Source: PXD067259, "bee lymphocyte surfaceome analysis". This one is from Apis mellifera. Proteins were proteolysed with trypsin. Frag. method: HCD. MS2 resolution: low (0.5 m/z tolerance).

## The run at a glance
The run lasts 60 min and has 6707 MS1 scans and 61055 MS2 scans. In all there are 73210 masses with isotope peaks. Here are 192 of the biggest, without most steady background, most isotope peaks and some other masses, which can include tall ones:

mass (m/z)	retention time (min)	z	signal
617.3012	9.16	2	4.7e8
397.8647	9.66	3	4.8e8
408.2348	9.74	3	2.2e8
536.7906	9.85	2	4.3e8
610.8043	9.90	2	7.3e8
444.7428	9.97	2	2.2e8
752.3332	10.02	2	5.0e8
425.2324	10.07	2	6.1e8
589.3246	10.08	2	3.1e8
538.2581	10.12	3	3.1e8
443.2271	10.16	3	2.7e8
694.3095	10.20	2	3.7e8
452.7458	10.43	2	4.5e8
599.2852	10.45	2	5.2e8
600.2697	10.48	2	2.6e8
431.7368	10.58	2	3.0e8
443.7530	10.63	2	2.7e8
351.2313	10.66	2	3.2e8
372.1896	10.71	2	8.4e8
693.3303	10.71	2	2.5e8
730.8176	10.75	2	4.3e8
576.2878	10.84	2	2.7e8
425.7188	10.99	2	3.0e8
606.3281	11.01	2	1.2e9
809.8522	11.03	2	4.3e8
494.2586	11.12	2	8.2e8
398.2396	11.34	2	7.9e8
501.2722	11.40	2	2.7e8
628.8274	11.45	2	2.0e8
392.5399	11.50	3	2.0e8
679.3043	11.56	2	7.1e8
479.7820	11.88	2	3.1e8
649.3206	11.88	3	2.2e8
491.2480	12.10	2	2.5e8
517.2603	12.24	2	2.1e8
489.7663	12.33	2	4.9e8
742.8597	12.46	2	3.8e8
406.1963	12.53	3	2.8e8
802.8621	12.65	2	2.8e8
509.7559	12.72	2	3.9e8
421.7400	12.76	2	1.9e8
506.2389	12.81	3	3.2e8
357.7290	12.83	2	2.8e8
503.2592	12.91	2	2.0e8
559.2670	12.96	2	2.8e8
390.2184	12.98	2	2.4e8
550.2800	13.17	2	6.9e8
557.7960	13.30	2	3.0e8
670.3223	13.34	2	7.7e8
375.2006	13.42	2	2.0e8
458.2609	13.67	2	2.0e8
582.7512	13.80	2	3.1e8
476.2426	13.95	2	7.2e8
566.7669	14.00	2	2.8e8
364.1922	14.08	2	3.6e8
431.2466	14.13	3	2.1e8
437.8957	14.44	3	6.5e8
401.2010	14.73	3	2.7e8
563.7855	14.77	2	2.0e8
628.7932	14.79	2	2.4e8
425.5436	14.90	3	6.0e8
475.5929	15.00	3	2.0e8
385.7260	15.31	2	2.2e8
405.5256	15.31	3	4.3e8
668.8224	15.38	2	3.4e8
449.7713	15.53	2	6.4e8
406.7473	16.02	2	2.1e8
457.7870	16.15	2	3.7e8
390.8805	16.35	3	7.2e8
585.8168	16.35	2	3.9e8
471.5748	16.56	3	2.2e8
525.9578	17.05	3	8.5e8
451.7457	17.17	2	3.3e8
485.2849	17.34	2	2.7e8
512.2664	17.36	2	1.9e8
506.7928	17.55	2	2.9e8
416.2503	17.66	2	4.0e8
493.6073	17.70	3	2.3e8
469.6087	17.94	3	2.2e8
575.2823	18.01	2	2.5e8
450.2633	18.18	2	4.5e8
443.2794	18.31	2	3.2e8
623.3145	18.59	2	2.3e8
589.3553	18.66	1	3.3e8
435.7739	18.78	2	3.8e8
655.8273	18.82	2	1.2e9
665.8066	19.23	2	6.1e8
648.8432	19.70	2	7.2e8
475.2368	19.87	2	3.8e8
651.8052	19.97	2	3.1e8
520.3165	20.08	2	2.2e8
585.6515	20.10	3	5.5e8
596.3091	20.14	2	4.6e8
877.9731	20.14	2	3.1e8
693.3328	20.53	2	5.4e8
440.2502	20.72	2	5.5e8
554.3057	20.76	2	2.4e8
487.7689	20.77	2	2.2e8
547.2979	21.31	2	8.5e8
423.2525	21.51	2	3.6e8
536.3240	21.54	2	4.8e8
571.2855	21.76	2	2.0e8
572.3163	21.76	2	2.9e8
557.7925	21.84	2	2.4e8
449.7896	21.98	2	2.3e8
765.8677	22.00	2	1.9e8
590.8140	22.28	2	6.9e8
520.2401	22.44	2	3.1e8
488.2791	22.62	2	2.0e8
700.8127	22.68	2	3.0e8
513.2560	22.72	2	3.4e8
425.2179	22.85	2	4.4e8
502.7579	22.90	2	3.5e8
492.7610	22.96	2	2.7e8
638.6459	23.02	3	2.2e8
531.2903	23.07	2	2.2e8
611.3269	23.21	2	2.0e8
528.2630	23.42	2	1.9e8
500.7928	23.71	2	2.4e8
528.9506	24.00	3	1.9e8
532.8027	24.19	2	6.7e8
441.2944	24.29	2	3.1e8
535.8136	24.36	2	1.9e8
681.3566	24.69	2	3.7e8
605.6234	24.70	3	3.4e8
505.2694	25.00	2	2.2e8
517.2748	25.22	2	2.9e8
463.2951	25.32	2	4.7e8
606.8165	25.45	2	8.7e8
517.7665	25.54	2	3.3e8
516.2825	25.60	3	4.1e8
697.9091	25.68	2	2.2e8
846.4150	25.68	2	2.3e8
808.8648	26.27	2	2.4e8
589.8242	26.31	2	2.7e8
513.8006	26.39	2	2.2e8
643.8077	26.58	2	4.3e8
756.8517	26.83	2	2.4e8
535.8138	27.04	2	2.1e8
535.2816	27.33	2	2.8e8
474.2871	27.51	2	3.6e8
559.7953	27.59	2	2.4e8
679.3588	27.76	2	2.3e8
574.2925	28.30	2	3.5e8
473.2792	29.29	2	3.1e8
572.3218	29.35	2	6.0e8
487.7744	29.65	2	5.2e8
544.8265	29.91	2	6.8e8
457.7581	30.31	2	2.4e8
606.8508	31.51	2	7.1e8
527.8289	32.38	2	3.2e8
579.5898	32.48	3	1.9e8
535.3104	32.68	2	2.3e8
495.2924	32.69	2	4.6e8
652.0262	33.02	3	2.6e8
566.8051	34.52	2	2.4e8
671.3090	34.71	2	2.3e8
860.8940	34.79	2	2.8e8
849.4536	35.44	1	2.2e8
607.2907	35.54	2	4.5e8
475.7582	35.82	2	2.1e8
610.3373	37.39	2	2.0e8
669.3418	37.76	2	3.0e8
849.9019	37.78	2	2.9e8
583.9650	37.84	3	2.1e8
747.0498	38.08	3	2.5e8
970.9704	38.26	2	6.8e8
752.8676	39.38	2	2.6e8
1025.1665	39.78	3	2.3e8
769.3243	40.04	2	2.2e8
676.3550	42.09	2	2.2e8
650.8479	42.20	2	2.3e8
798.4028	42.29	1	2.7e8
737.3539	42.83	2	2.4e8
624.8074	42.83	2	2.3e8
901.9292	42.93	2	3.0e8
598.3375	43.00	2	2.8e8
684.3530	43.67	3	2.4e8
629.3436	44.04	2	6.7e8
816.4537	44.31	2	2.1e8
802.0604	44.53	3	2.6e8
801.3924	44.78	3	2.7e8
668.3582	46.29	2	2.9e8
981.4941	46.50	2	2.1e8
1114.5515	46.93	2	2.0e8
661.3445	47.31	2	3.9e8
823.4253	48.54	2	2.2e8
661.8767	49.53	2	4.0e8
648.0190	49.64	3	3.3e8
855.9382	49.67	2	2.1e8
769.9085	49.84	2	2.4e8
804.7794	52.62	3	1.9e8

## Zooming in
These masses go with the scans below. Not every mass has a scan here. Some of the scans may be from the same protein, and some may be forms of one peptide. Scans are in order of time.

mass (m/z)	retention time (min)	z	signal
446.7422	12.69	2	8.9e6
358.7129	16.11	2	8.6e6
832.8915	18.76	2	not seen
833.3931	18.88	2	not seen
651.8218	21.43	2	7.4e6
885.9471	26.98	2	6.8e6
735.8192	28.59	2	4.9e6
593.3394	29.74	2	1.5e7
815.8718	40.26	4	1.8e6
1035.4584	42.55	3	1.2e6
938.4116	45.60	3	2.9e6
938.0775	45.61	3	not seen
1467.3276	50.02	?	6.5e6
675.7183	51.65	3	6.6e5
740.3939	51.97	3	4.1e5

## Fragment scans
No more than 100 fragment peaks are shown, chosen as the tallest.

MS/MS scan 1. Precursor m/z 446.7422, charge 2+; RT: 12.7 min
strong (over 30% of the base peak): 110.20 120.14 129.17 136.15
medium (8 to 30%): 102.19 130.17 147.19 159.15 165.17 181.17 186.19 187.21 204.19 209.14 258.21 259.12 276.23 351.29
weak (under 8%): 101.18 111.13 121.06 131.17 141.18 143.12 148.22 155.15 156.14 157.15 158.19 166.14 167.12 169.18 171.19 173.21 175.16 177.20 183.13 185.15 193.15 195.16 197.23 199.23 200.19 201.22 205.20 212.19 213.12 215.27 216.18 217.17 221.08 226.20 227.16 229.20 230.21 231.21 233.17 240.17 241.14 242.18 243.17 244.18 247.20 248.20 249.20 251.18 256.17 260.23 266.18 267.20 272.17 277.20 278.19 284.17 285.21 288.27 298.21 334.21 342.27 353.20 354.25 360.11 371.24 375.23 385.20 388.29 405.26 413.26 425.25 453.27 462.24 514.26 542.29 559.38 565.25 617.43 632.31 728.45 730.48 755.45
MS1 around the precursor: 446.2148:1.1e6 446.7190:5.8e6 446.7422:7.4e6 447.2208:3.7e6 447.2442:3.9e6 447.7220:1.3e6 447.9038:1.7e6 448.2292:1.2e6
Fragment annotation: 147.19 is y(1)+, 375.23 is y(3)+, 405.26 is b(3)+, 129.17 is y(1)-H2O+, 388.29 is b(3)-NH3+, 248.20 is a(2)+, 258.21 is b(2)-H2O+ or y(2)-H2O+, 276.23 is y(2)+ or b(2)+
Peptide: FQELVEK (prob. 0.60); or other (prob. 0.40)
Source protein: Importin-5 (LOC724927, A0A7M7L2L1), if the peptide is right

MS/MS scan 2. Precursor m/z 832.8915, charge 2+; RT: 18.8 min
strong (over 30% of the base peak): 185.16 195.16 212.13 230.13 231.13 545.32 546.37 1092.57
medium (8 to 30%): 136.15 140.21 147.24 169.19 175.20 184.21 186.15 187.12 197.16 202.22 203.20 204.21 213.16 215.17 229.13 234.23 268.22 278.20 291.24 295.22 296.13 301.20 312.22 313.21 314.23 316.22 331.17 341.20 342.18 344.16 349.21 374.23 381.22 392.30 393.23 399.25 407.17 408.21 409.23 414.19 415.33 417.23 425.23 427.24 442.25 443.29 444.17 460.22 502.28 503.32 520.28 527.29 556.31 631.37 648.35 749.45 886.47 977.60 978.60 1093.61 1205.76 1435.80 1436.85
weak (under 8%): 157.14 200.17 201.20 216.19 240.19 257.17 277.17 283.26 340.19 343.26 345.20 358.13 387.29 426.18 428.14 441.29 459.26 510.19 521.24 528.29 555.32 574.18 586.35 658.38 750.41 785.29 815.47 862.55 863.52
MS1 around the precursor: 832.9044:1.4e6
Fragment annotation: 147.24 is y(1)+, 234.23 is y(2)+, 349.21 is y(3)+, 545.32 is y(5)+, 658.38 is y(6)+, 886.47 is y(8)+, 1435.80 is y(13)+, 230.13 is b(2)+, 301.20 is b(3)+, 331.17 is y(3)-H2O+, 212.13 is b(2)-H2O+, 283.26 is b(3)-H2O+, 202.22 is a(2)+, 1092.57 is a(10)+, 527.29 is b(5)-H2O+ or y(5)-H2O+, 136.15 is Imm-Y, 546.37 is y(5)+ isotope, 1436.85 is y(13)+ isotope
Peptide: TQAEDAYNNLPVDSK (prob. 0.99)
Source protein: Importin-5 (LOC724927, A0A7M7L2L1)

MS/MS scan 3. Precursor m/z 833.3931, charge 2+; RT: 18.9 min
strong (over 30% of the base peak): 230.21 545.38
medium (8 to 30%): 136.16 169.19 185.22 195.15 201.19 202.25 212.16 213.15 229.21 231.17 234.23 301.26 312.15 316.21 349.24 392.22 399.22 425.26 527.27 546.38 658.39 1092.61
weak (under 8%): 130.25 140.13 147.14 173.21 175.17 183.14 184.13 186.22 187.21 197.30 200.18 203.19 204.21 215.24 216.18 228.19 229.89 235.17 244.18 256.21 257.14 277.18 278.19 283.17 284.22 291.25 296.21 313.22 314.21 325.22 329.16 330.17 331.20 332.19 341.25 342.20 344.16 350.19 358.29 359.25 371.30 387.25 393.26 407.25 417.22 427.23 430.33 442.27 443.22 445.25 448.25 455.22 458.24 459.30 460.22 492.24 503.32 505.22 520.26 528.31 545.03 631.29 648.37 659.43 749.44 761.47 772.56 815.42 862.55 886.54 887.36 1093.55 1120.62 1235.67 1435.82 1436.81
Fragment annotation: 147.14 is y(1)+, 234.23 is y(2)+, 349.24 is y(3)+, 448.25 is y(4)+, 545.38 is y(5)+, 658.39 is y(6)+, 772.56 is y(7)+, 886.54 is y(8)+, 1235.67 is y(11)+, 1435.82 is y(13)+, 230.21 is b(2)+, 301.26 is b(3)+, 130.25 is y(1)-NH3+, 331.20 is y(3)-H2O+, 332.19 is y(3)-NH3+, 212.16 is b(2)-H2O+, 283.17 is b(3)-H2O+, 527.27 is b(5)-H2O+, 761.47 is b(7)-H2O+, 202.25 is a(2)+, 1092.61 is a(10)+, 136.16 is Imm-Y, 350.19 is y(3)+ isotope, 546.38 is y(5)+ isotope, 659.43 is y(6)+ isotope, 1436.81 is y(13)+ isotope
Peptide: TQAEDAYNNLPVDSK isolated at M+1 (prob. 0.99)
Source protein: Importin-5 (LOC724927, A0A7M7L2L1)

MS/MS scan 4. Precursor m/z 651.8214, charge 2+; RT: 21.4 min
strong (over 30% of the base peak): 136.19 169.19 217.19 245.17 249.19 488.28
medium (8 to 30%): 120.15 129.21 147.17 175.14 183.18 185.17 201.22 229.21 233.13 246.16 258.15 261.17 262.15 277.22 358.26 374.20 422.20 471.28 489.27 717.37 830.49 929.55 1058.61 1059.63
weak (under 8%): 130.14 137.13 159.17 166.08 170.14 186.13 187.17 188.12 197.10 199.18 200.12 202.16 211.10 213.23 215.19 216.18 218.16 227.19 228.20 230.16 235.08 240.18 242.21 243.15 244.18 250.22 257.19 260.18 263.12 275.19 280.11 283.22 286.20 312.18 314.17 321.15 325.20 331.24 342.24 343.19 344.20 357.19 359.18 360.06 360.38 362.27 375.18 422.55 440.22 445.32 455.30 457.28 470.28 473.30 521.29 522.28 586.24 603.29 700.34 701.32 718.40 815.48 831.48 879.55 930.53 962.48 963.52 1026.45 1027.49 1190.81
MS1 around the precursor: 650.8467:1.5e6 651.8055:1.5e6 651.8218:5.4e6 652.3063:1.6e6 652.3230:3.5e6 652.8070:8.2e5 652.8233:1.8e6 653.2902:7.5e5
Fragment annotation: 175.14 is y(1)+, 262.15 is y(2)+, 488.28 is y(4)+, 603.29 is y(5)+, 717.37 is y(6)+, 830.49 is y(7)+, 929.55 is y(8)+, 1058.61 is y(9)+, 245.17 is b(2)+, 374.20 is b(3)+, 473.30 is b(4)+, 815.48 is b(7)+, 470.28 is y(4)-H2O+, 471.28 is y(4)-NH3+, 227.19 is b(2)-H2O+, 455.30 is b(4)-H2O+, 217.19 is a(2)+, 445.32 is a(4)+, 375.18 is b(3)+ isotope, 489.27 is y(4)+ isotope, 718.40 is y(6)+ isotope, 831.48 is y(7)+ isotope, 930.53 is y(8)+ isotope, 1059.63 is y(9)+ isotope
Peptide: LMEVINDPESR (prob. 0.99)
Source protein: Importin-5 (LOC724927, A0A7M7L2L1)

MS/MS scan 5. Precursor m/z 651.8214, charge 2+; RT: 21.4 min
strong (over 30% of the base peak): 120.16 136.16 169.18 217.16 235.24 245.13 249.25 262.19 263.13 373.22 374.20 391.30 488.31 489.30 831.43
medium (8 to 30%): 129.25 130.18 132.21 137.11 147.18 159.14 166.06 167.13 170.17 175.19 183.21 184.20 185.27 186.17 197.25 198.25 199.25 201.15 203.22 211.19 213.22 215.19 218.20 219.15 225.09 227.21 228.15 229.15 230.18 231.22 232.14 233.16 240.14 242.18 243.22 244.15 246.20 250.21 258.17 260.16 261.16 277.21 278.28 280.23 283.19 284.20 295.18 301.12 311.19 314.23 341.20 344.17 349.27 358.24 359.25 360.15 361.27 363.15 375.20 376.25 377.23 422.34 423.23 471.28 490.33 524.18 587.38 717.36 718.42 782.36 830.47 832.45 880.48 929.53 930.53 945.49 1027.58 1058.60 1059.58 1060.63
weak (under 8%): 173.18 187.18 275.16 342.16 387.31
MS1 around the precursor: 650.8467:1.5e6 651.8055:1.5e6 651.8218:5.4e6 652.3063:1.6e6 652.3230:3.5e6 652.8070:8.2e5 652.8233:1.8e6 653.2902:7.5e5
The same precursor as scan 4 and at about the same time. Recurring here: scan 4's b(2)+, y(1)+, y(2)+, y(4)+, y(6)+, y(7)+, y(8)+ and y(9)+.
Fragment annotation: 175.19 is y(1)+, 262.19 is y(2)+, 391.30 is y(3)+, 488.31 is y(4)+, 717.36 is y(6)+, 830.47 is y(7)+, 929.53 is y(8)+, 1058.60 is y(9)+, 245.13 is b(2)+, 373.22 is y(3)-H2O+, 471.28 is y(4)-NH3+, 227.21 is b(2)-H2O+, 217.16 is a(2)+
Peptide: LMEVINDPESR (prob. 0.99)
Source protein: Importin-5 (LOC724927, A0A7M7L2L1)

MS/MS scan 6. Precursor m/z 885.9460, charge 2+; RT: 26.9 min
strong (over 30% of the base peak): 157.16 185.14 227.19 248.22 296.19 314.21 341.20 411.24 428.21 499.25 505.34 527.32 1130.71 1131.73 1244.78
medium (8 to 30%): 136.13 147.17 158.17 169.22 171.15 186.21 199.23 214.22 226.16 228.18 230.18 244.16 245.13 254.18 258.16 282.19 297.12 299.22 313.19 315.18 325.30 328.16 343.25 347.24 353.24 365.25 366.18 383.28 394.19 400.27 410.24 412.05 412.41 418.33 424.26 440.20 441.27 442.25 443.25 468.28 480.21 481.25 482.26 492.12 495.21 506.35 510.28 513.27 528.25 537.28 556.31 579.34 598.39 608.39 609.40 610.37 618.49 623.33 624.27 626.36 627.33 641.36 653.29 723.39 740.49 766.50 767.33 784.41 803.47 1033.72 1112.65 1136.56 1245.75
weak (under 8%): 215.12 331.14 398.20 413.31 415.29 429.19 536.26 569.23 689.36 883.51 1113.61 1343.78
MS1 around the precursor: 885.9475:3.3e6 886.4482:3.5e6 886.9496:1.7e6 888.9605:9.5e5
Fragment annotation: 147.17 is y(1)+, 248.22 is y(2)+, 347.24 is y(3)+, 418.33 is y(4)+, 505.34 is y(5)+, 618.49 is y(6)+, 689.36 is y(7)+, 803.47 is y(8)+, 1033.72 is y(10)+, 1130.71 is y(11)+, 1244.78 is y(12)+, 1343.78 is y(13)+, 185.14 is b(2)+, 314.21 is b(3)+, 428.21 is b(4)+, 527.32 is b(5)+, 641.36 is b(6)+, 230.18 is y(2)-H2O+, 1112.65 is y(11)-H2O+, 296.19 is b(3)-H2O+, 410.24 is b(4)-H2O+, 411.24 is b(4)-NH3+, 510.28 is b(5)-NH3+, 623.33 is b(6)-H2O+, 624.27 is b(6)-NH3+, 1136.56 is b(11)-NH3+, 157.16 is a(2)+, 400.27 is a(4)+ or y(4)-H2O+, 412.05 is b(4)-NH3+ isotope, 429.19 is b(4)+ isotope, 506.35 is y(5)+ isotope, 528.25 is b(5)+ isotope, 1131.73 is y(11)+ isotope, 1245.75 is y(12)+ isotope
Peptide: SPENVNPTENAISAVTK (prob. 0.99)
Source protein: Importin-5 (LOC724927, A0A7M7L2L1)

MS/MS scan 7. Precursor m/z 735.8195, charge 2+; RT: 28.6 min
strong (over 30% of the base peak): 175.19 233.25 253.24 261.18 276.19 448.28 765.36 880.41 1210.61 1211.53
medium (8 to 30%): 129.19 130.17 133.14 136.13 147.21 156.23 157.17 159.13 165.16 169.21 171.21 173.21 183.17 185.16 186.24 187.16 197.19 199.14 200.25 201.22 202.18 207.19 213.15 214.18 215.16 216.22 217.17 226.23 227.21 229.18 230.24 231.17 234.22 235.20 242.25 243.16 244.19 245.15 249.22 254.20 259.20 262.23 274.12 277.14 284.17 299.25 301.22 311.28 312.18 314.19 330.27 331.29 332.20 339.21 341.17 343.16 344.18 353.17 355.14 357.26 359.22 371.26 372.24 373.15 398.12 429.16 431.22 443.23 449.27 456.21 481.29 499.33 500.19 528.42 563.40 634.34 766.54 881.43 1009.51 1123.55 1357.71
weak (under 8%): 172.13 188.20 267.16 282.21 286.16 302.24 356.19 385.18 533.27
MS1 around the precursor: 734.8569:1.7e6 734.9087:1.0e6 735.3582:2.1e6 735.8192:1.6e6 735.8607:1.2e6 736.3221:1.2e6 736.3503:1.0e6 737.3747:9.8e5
Fragment annotation: 175.19 is y(1)+, 448.28 is y(3)+, 563.40 is y(4)+, 634.34 is y(5)+, 765.36 is y(6)+, 880.41 is y(7)+, 1009.51 is y(8)+, 1123.55 is y(9)+, 1210.61 is y(10)+, 1357.71 is y(11)+, 261.18 is b(2)+, 344.18 is y(2)-NH3+, 431.22 is y(3)-NH3+, 330.27 is b(3)-H2O+, 233.25 is a(2)+, 159.13 is Imm-W, 449.27 is y(3)+ isotope, 766.54 is y(6)+ isotope, 881.43 is y(7)+ isotope, 1211.53 is y(10)+ isotope
Peptide: IFSNEDMADSWR (prob. 0.99)
Source protein: Importin-5 (LOC724927, A0A7M7L2L1)

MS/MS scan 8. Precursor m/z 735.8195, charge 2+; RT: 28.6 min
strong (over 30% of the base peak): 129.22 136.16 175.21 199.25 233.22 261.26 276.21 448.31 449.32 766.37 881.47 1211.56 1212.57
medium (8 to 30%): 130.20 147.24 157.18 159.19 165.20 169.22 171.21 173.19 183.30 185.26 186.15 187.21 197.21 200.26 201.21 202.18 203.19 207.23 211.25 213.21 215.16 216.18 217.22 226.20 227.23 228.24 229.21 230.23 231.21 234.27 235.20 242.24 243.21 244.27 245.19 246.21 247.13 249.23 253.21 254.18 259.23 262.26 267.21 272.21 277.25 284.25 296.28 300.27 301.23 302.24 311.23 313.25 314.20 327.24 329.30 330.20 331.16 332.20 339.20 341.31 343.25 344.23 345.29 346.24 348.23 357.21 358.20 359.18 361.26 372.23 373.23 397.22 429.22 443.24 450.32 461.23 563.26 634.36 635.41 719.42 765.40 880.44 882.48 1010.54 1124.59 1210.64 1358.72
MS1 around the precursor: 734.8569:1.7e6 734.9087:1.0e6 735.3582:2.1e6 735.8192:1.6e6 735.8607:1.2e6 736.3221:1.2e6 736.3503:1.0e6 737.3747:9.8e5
The same precursor as scan 7 and at about the same time. Recurring here: scan 7's b(2)+, y(1)+, y(3)+, y(4)+, y(5)+, y(6)+, y(7)+ and y(10)+.
Fragment annotation: 175.21 is y(1)+, 361.26 is y(2)+, 448.31 is y(3)+, 563.26 is y(4)+, 634.36 is y(5)+, 765.40 is y(6)+, 880.44 is y(7)+, 1210.64 is y(10)+, 261.26 is b(2)+, 348.23 is b(3)+, 157.18 is y(1)-H2O+, 343.25 is y(2)-H2O+, 344.23 is y(2)-NH3+, 330.20 is b(3)-H2O+, 233.22 is a(2)+, 159.19 is Imm-W
Peptide: IFSNEDMADSWR (prob. 0.99)
Source protein: Importin-5 (LOC724927, A0A7M7L2L1)

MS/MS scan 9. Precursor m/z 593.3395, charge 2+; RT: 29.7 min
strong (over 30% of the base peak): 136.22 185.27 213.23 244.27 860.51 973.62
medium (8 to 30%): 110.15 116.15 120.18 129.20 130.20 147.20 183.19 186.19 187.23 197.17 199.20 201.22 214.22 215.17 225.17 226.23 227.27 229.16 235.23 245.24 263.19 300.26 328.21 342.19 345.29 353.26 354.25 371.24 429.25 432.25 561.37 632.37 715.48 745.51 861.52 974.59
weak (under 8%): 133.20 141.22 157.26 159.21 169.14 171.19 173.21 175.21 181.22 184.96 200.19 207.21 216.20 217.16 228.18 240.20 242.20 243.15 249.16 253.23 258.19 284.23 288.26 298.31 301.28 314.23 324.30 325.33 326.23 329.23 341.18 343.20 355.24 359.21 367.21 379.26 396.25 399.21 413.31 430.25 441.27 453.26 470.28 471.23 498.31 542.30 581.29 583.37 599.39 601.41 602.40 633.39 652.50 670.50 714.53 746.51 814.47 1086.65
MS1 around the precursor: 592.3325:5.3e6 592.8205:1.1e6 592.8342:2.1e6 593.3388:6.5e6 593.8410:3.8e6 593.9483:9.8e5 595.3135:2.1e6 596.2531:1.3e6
Fragment annotation: 147.20 is y(1)+, 244.27 is y(2)+, 345.29 is y(3)+, 432.25 is y(4)+, 561.37 is y(5)+, 632.37 is y(6)+, 745.51 is y(7)+, 860.51 is y(8)+, 973.62 is y(9)+, 1086.65 is y(10)+, 213.23 is b(2)+, 326.23 is b(3)+, 441.27 is b(4)+, 129.20 is y(1)-H2O+, 226.23 is y(2)-H2O+, 328.21 is y(3)-NH3+, 185.27 is a(2)+, 298.31 is a(3)+, 413.31 is a(4)+, 633.39 is y(6)+ isotope, 746.51 is y(7)+ isotope, 861.52 is y(8)+ isotope, 974.59 is y(9)+ isotope
Peptide: VLIDLAESTPK (prob. 0.99)
Source protein: Importin-5 (LOC724927, A0A7M7L2L1)

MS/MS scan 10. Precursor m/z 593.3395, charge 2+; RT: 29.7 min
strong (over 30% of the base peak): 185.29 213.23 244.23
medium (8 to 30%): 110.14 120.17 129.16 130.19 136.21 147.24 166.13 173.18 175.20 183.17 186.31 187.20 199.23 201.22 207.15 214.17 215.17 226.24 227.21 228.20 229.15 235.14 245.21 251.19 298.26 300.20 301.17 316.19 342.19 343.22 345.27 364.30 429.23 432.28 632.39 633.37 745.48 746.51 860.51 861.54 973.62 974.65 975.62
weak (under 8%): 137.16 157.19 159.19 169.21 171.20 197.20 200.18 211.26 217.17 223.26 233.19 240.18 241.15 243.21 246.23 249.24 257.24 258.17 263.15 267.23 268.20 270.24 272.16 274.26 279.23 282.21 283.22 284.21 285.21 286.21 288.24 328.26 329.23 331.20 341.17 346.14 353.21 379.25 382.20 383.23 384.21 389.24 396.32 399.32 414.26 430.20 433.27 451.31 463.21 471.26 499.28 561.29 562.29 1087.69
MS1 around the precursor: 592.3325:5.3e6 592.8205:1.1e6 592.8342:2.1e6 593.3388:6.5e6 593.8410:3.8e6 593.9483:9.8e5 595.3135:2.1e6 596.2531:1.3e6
Same precursor as scan 9 and at about the same time. Recurring here: that scan's y(2)+, y(3)+, y(4)+, y(5)+, y(6)+, y(7)+, y(8)+ and y(9)+.
Fragment annotation: 147.24 is y(1)+, 244.23 is y(2)+, 345.27 is y(3)+, 432.28 is y(4)+, 561.29 is y(5)+, 632.39 is y(6)+, 745.48 is y(7)+, 860.51 is y(8)+, 973.62 is y(9)+, 213.23 is b(2)+, 129.16 is y(1)-H2O+, 226.24 is y(2)-H2O+, 227.21 is y(2)-NH3+, 328.26 is y(3)-NH3+, 414.26 is y(4)-H2O+, 185.29 is a(2)+, 298.26 is a(3)+
Peptide: VLIDLAESTPK (prob. 0.99)
Source protein: Importin-5 (LOC724927, A0A7M7L2L1)

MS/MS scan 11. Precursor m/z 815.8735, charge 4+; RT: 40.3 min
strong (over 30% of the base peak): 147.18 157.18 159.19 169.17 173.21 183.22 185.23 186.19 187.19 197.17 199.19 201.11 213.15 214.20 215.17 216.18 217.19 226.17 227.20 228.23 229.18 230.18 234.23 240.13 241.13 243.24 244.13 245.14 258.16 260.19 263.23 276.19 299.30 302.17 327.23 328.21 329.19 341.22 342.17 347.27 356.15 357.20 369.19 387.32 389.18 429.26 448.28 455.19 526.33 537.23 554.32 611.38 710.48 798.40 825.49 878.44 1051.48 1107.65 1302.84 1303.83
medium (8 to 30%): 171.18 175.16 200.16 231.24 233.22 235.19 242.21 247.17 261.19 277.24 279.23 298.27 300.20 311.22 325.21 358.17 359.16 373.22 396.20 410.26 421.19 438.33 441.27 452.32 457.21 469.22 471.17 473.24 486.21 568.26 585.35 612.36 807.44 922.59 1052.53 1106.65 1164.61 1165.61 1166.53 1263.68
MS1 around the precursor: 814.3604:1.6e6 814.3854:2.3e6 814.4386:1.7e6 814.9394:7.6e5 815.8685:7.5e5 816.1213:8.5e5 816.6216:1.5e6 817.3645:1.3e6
Fragment annotation: 147.18 is y(1)+, 234.23 is y(2)+, 347.27 is y(3)+, 448.28 is y(4)+, 611.38 is y(5)+, 710.48 is y(6)+, 825.49 is y(7)+, 807.44 is b(6)+, 922.59 is b(7)+, 1051.48 is b(8)+, 526.33 is b(8)++, 1164.61 is b(9)+, 1263.68 is b(10)+, 612.36 is y(5)+ isotope, 1052.53 is b(8)+ isotope, 1165.61 is b(9)+ isotope
Peptide: RKDEDYDEIVEEQLADEDNEDVYTLSK (prob. 0.99)
Source protein: Importin-5 (LOC724927, A0A7M7L2L1)

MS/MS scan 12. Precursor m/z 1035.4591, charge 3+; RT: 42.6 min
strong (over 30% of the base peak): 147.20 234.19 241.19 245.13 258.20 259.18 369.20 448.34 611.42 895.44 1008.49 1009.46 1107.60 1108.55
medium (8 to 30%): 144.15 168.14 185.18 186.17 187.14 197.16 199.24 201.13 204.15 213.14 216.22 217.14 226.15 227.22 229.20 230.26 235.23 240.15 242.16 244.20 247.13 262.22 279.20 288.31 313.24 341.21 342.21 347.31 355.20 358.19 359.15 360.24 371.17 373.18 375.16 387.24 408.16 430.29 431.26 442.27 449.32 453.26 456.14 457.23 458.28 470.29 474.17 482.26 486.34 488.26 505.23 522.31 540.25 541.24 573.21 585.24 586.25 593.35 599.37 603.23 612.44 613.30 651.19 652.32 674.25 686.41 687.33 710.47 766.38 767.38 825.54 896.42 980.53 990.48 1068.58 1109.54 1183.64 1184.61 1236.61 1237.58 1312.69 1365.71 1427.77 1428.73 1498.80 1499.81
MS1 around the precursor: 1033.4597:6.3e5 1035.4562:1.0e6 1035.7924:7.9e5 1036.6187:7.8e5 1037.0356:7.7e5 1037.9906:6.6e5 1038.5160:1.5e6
Relative to scan 11, this peptide measures about 156.11 Da lighter. Shared peaks include that scan's y(1)+, y(2)+, y(3)+, y(4)+, y(5)+, y(6)+ and y(7)+. Moved by the same mass: that scan's b(7)+ to 766.38 (b(6)+ here), b(8)+ to 895.44 (b(7)+ here), b(9)+ to 1008.49 (b(8)+ here), b(10)+ to 1107.60 (b(9)+ here).
Fragment annotation: 147.20 is y(1)+, 234.19 is y(2)+, 347.31 is y(3)+, 448.34 is y(4)+, 611.42 is y(5)+, 710.47 is y(6)+, 825.54 is y(7)+, 1068.58 is y(9)+, 1183.64 is y(10)+, 1312.69 is y(11)+, 1427.77 is y(12)+, 1498.80 is y(13)+, 244.20 is b(2)+, 373.18 is b(3)+, 488.26 is b(4)+, 766.38 is b(6)+, 895.44 is b(7)+, 1008.49 is b(8)+, 1107.60 is b(9)+, 1236.61 is b(10)+, 1365.71 is b(11)+, 430.29 is y(4)-H2O+, 226.15 is b(2)-H2O+, 227.22 is b(2)-NH3+, 355.20 is b(3)-H2O+, 470.29 is b(4)-H2O+, 980.53 is a(8)+, 216.22 is a(2)+ or y(2)-H2O+, 990.48 is b(8)-H2O+ or y(17)-H2O++, 449.32 is y(4)+ isotope, 612.44 is y(5)+ isotope, 767.38 is b(6)+ isotope, 896.42 is b(7)+ isotope, 1009.46 is b(8)+ isotope, 1108.55 is b(9)+ isotope, 1237.58 is b(10)+ isotope, 1428.73 is y(12)+ isotope, 1499.81 is y(13)+ isotope
Peptide: KDEDYDEIVEEQLADEDNEDVYTLSK (prob. 0.99)
Source protein: Importin-5 (LOC724927, A0A7M7L2L1)

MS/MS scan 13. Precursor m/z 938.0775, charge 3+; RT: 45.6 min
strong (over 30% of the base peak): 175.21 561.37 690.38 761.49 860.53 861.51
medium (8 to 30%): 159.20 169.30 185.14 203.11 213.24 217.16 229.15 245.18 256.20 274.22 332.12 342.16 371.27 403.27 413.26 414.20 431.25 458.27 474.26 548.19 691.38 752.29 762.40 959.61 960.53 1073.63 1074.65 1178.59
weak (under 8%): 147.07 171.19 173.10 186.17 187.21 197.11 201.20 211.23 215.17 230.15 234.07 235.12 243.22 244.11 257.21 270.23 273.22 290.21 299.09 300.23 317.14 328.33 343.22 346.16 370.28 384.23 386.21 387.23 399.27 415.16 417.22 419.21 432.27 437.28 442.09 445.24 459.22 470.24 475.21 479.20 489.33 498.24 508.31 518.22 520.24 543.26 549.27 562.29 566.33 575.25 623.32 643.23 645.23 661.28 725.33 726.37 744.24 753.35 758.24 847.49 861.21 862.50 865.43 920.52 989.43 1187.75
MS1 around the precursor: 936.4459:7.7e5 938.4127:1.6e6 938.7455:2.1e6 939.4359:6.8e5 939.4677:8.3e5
Fragment annotation: 175.21 is y(1)+, 290.21 is y(2)+, 403.27 is y(3)+, 474.26 is y(4)+, 561.37 is y(5)+, 690.38 is y(6)+, 761.49 is y(7)+, 860.53 is y(8)+, 959.61 is y(9)+, 1073.63 is y(10)+, 274.22 is b(2)+, 508.31 is b(4)+, 623.32 is b(5)+, 865.43 is b(7)+, 273.22 is y(2)-NH3+, 256.20 is b(2)-H2O+, 752.29 is b(6)+ or y(14)++, 159.20 is Imm-W, 562.29 is y(5)+ isotope, 691.38 is y(6)+ isotope, 762.40 is y(7)+ isotope, 960.53 is y(9)+ isotope, 1074.65 is y(10)+ isotope
Peptide: WSFSDEIVDDDNDSNNVVAESALDR (prob. 0.99)
Source protein: Importin-5 (LOC724927, A0A7M7L2L1)

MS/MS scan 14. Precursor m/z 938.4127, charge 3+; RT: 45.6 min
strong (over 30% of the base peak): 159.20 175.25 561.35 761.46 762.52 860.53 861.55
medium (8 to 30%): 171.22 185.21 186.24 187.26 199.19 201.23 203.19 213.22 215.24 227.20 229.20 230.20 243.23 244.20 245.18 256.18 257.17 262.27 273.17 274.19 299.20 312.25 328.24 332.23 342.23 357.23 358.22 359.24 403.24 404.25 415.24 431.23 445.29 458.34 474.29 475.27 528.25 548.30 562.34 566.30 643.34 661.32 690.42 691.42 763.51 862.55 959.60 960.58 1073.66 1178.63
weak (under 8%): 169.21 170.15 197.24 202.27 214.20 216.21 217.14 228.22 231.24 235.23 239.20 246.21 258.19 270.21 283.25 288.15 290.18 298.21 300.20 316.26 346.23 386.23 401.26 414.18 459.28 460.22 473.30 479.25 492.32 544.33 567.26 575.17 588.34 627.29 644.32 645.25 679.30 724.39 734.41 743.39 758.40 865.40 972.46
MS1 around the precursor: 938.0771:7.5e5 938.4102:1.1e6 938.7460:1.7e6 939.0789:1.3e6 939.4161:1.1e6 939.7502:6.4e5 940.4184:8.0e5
Fragment annotation: 175.25 is y(1)+, 290.18 is y(2)+, 474.29 is y(4)+, 561.35 is y(5)+, 690.42 is y(6)+, 761.46 is y(7)+, 860.53 is y(8)+, 959.60 is y(9)+, 1073.66 is y(10)+, 274.19 is b(2)+, 865.40 is b(7)+, 273.17 is y(2)-NH3+, 386.23 is y(3)-NH3+, 544.33 is y(5)-NH3+, 256.18 is b(2)-H2O+, 734.41 is b(6)-H2O+, 724.39 is a(6)+, 403.24 is y(3)+ or b(3)-H2O+, 159.20 is Imm-W, 562.34 is y(5)+ isotope, 691.42 is y(6)+ isotope, 762.52 is y(7)+ isotope, 861.55 is y(8)+ isotope, 960.58 is y(9)+ isotope
Peptide: WSFSDEIVDDDNDSNNVVAESALDR isolated at M+1 (prob. 0.98)
Source protein: Importin-5 (LOC724927, A0A7M7L2L1)

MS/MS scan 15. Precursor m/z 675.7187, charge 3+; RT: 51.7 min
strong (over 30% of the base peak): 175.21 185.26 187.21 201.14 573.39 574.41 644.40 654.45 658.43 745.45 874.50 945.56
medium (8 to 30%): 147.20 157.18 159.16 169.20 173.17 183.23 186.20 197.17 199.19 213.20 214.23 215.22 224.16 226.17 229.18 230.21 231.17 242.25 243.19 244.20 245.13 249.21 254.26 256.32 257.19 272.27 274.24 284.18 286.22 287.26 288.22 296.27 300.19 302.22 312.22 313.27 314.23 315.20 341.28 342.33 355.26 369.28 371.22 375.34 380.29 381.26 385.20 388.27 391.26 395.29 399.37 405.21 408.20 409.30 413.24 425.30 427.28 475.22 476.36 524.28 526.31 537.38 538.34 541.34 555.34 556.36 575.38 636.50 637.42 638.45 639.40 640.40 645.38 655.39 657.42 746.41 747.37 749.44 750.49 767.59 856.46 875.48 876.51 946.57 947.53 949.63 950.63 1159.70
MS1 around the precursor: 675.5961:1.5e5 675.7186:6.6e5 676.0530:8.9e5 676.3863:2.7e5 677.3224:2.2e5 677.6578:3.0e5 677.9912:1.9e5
Fragment annotation: 175.21 is y(1)+, 274.24 is y(2)+, 405.21 is y(3)+, 476.36 is y(4)+, 573.39 is y(5)+, 644.40 is y(6)+, 745.45 is y(7)+, 874.50 is y(8)+, 945.56 is y(9)+, 1159.70 is y(11)+, 242.25 is b(2)+, 313.27 is b(3)+, 555.34 is b(5)+, 654.45 is b(6)+, 767.59 is b(7)+, 388.27 is y(3)-NH3+, 856.46 is y(8)-H2O+, 224.16 is b(2)-H2O+, 296.27 is b(3)-NH3+, 409.30 is b(4)-NH3+, 537.38 is b(5)-H2O+, 538.34 is b(5)-NH3+, 637.42 is b(6)-NH3+, 750.49 is b(7)-NH3+, 214.23 is a(2)+, 157.18 is y(1)-H2O+ or b(3)++, 574.41 is y(5)+ isotope, 638.45 is b(6)-NH3+ isotope, 645.38 is y(6)+ isotope, 655.39 is b(6)+ isotope, 746.41 is y(7)+ isotope, 875.48 is y(8)+ isotope, 946.57 is y(9)+ isotope
Peptide: QLALEVLVTLAETAPAMVR (prob. 0.99)
Source protein: Importin-5 (LOC724927, A0A7M7L2L1)

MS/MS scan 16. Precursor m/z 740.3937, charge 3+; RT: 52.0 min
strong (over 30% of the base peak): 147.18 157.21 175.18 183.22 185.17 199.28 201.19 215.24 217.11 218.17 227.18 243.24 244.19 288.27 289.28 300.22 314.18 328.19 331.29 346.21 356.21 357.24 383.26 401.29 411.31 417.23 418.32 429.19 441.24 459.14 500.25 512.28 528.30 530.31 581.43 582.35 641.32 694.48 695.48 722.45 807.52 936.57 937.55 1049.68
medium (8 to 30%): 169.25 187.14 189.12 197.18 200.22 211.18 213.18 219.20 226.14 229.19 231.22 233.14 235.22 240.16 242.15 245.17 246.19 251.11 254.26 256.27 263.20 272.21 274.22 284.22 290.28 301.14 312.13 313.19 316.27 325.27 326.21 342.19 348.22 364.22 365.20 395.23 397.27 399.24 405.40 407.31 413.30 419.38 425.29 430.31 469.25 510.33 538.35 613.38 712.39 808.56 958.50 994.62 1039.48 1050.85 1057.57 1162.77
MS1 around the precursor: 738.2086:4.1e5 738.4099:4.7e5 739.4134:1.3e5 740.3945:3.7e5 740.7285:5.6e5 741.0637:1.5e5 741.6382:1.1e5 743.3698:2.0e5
Fragment annotation: 147.18 is y(1)+, 218.17 is y(2)+, 331.29 is y(3)+, 418.32 is y(4)+, 581.43 is y(5)+, 694.48 is y(6)+, 807.52 is y(7)+, 936.57 is y(8)+, 1049.68 is y(9)+, 1162.77 is y(10)+, 185.17 is b(2)+, 300.22 is b(3)+, 401.29 is b(4)+, 530.31 is b(5)+, 958.50 is b(9)+, 1057.57 is b(10)+, 383.26 is b(4)-H2O+, 512.28 is b(5)-H2O+, 1039.48 is b(10)-H2O+, 157.21 is a(2)+, 272.21 is a(3)+, 419.38 is y(4)+ isotope, 582.35 is y(5)+ isotope, 695.48 is y(6)+ isotope, 808.56 is y(7)+ isotope, 1050.85 is y(9)+ isotope
Peptide: AIDTEPESDVLLELLYSLAK (prob. 0.99)
Source protein: Importin-5 (LOC724927, A0A7M7L2L1)

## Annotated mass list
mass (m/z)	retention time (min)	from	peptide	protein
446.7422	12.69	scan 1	FQELVEK (uncertain)	Importin-5 (A0A7M7L2L1), if the peptide is right
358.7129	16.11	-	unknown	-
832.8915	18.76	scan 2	TQAEDAYNNLPVDSK	Importin-5 (A0A7M7L2L1)
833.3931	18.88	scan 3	TQAEDAYNNLPVDSK isolated at M+1	Importin-5 (A0A7M7L2L1)
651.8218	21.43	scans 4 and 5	LMEVINDPESR	Importin-5 (A0A7M7L2L1)
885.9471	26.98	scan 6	SPENVNPTENAISAVTK	Importin-5 (A0A7M7L2L1)
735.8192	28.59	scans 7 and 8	IFSNEDMADSWR	Importin-5 (A0A7M7L2L1)
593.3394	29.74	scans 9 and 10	VLIDLAESTPK	Importin-5 (A0A7M7L2L1)
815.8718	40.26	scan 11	RKDEDYDEIVEEQLADEDNEDVYTLSK	Importin-5 (A0A7M7L2L1)
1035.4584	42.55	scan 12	KDEDYDEIVEEQLADEDNEDVYTLSK	Importin-5 (A0A7M7L2L1)
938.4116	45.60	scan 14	WSFSDEIVDDDNDSNNVVAESALDR isolated at M+1	Importin-5 (A0A7M7L2L1)
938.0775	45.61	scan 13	WSFSDEIVDDDNDSNNVVAESALDR	Importin-5 (A0A7M7L2L1)
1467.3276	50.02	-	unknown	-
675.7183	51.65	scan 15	QLALEVLVTLAETAPAMVR	Importin-5 (A0A7M7L2L1)
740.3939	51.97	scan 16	AIDTEPESDVLLELLYSLAK	Importin-5 (A0A7M7L2L1)

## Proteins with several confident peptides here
- Scans 2, 3, 4, 5, 6, 7, 8, 9, 10, 11, 12, 13, 14, 15 and 16: 10 peptides of Importin-5 (LOC724927, A0A7M7L2L1). These scans cover residues 36-50, 249-259, 275-305, 332-356, 765-784, 824-850 and 960-987 of its 1109 residues. Scan 1 may belong here too.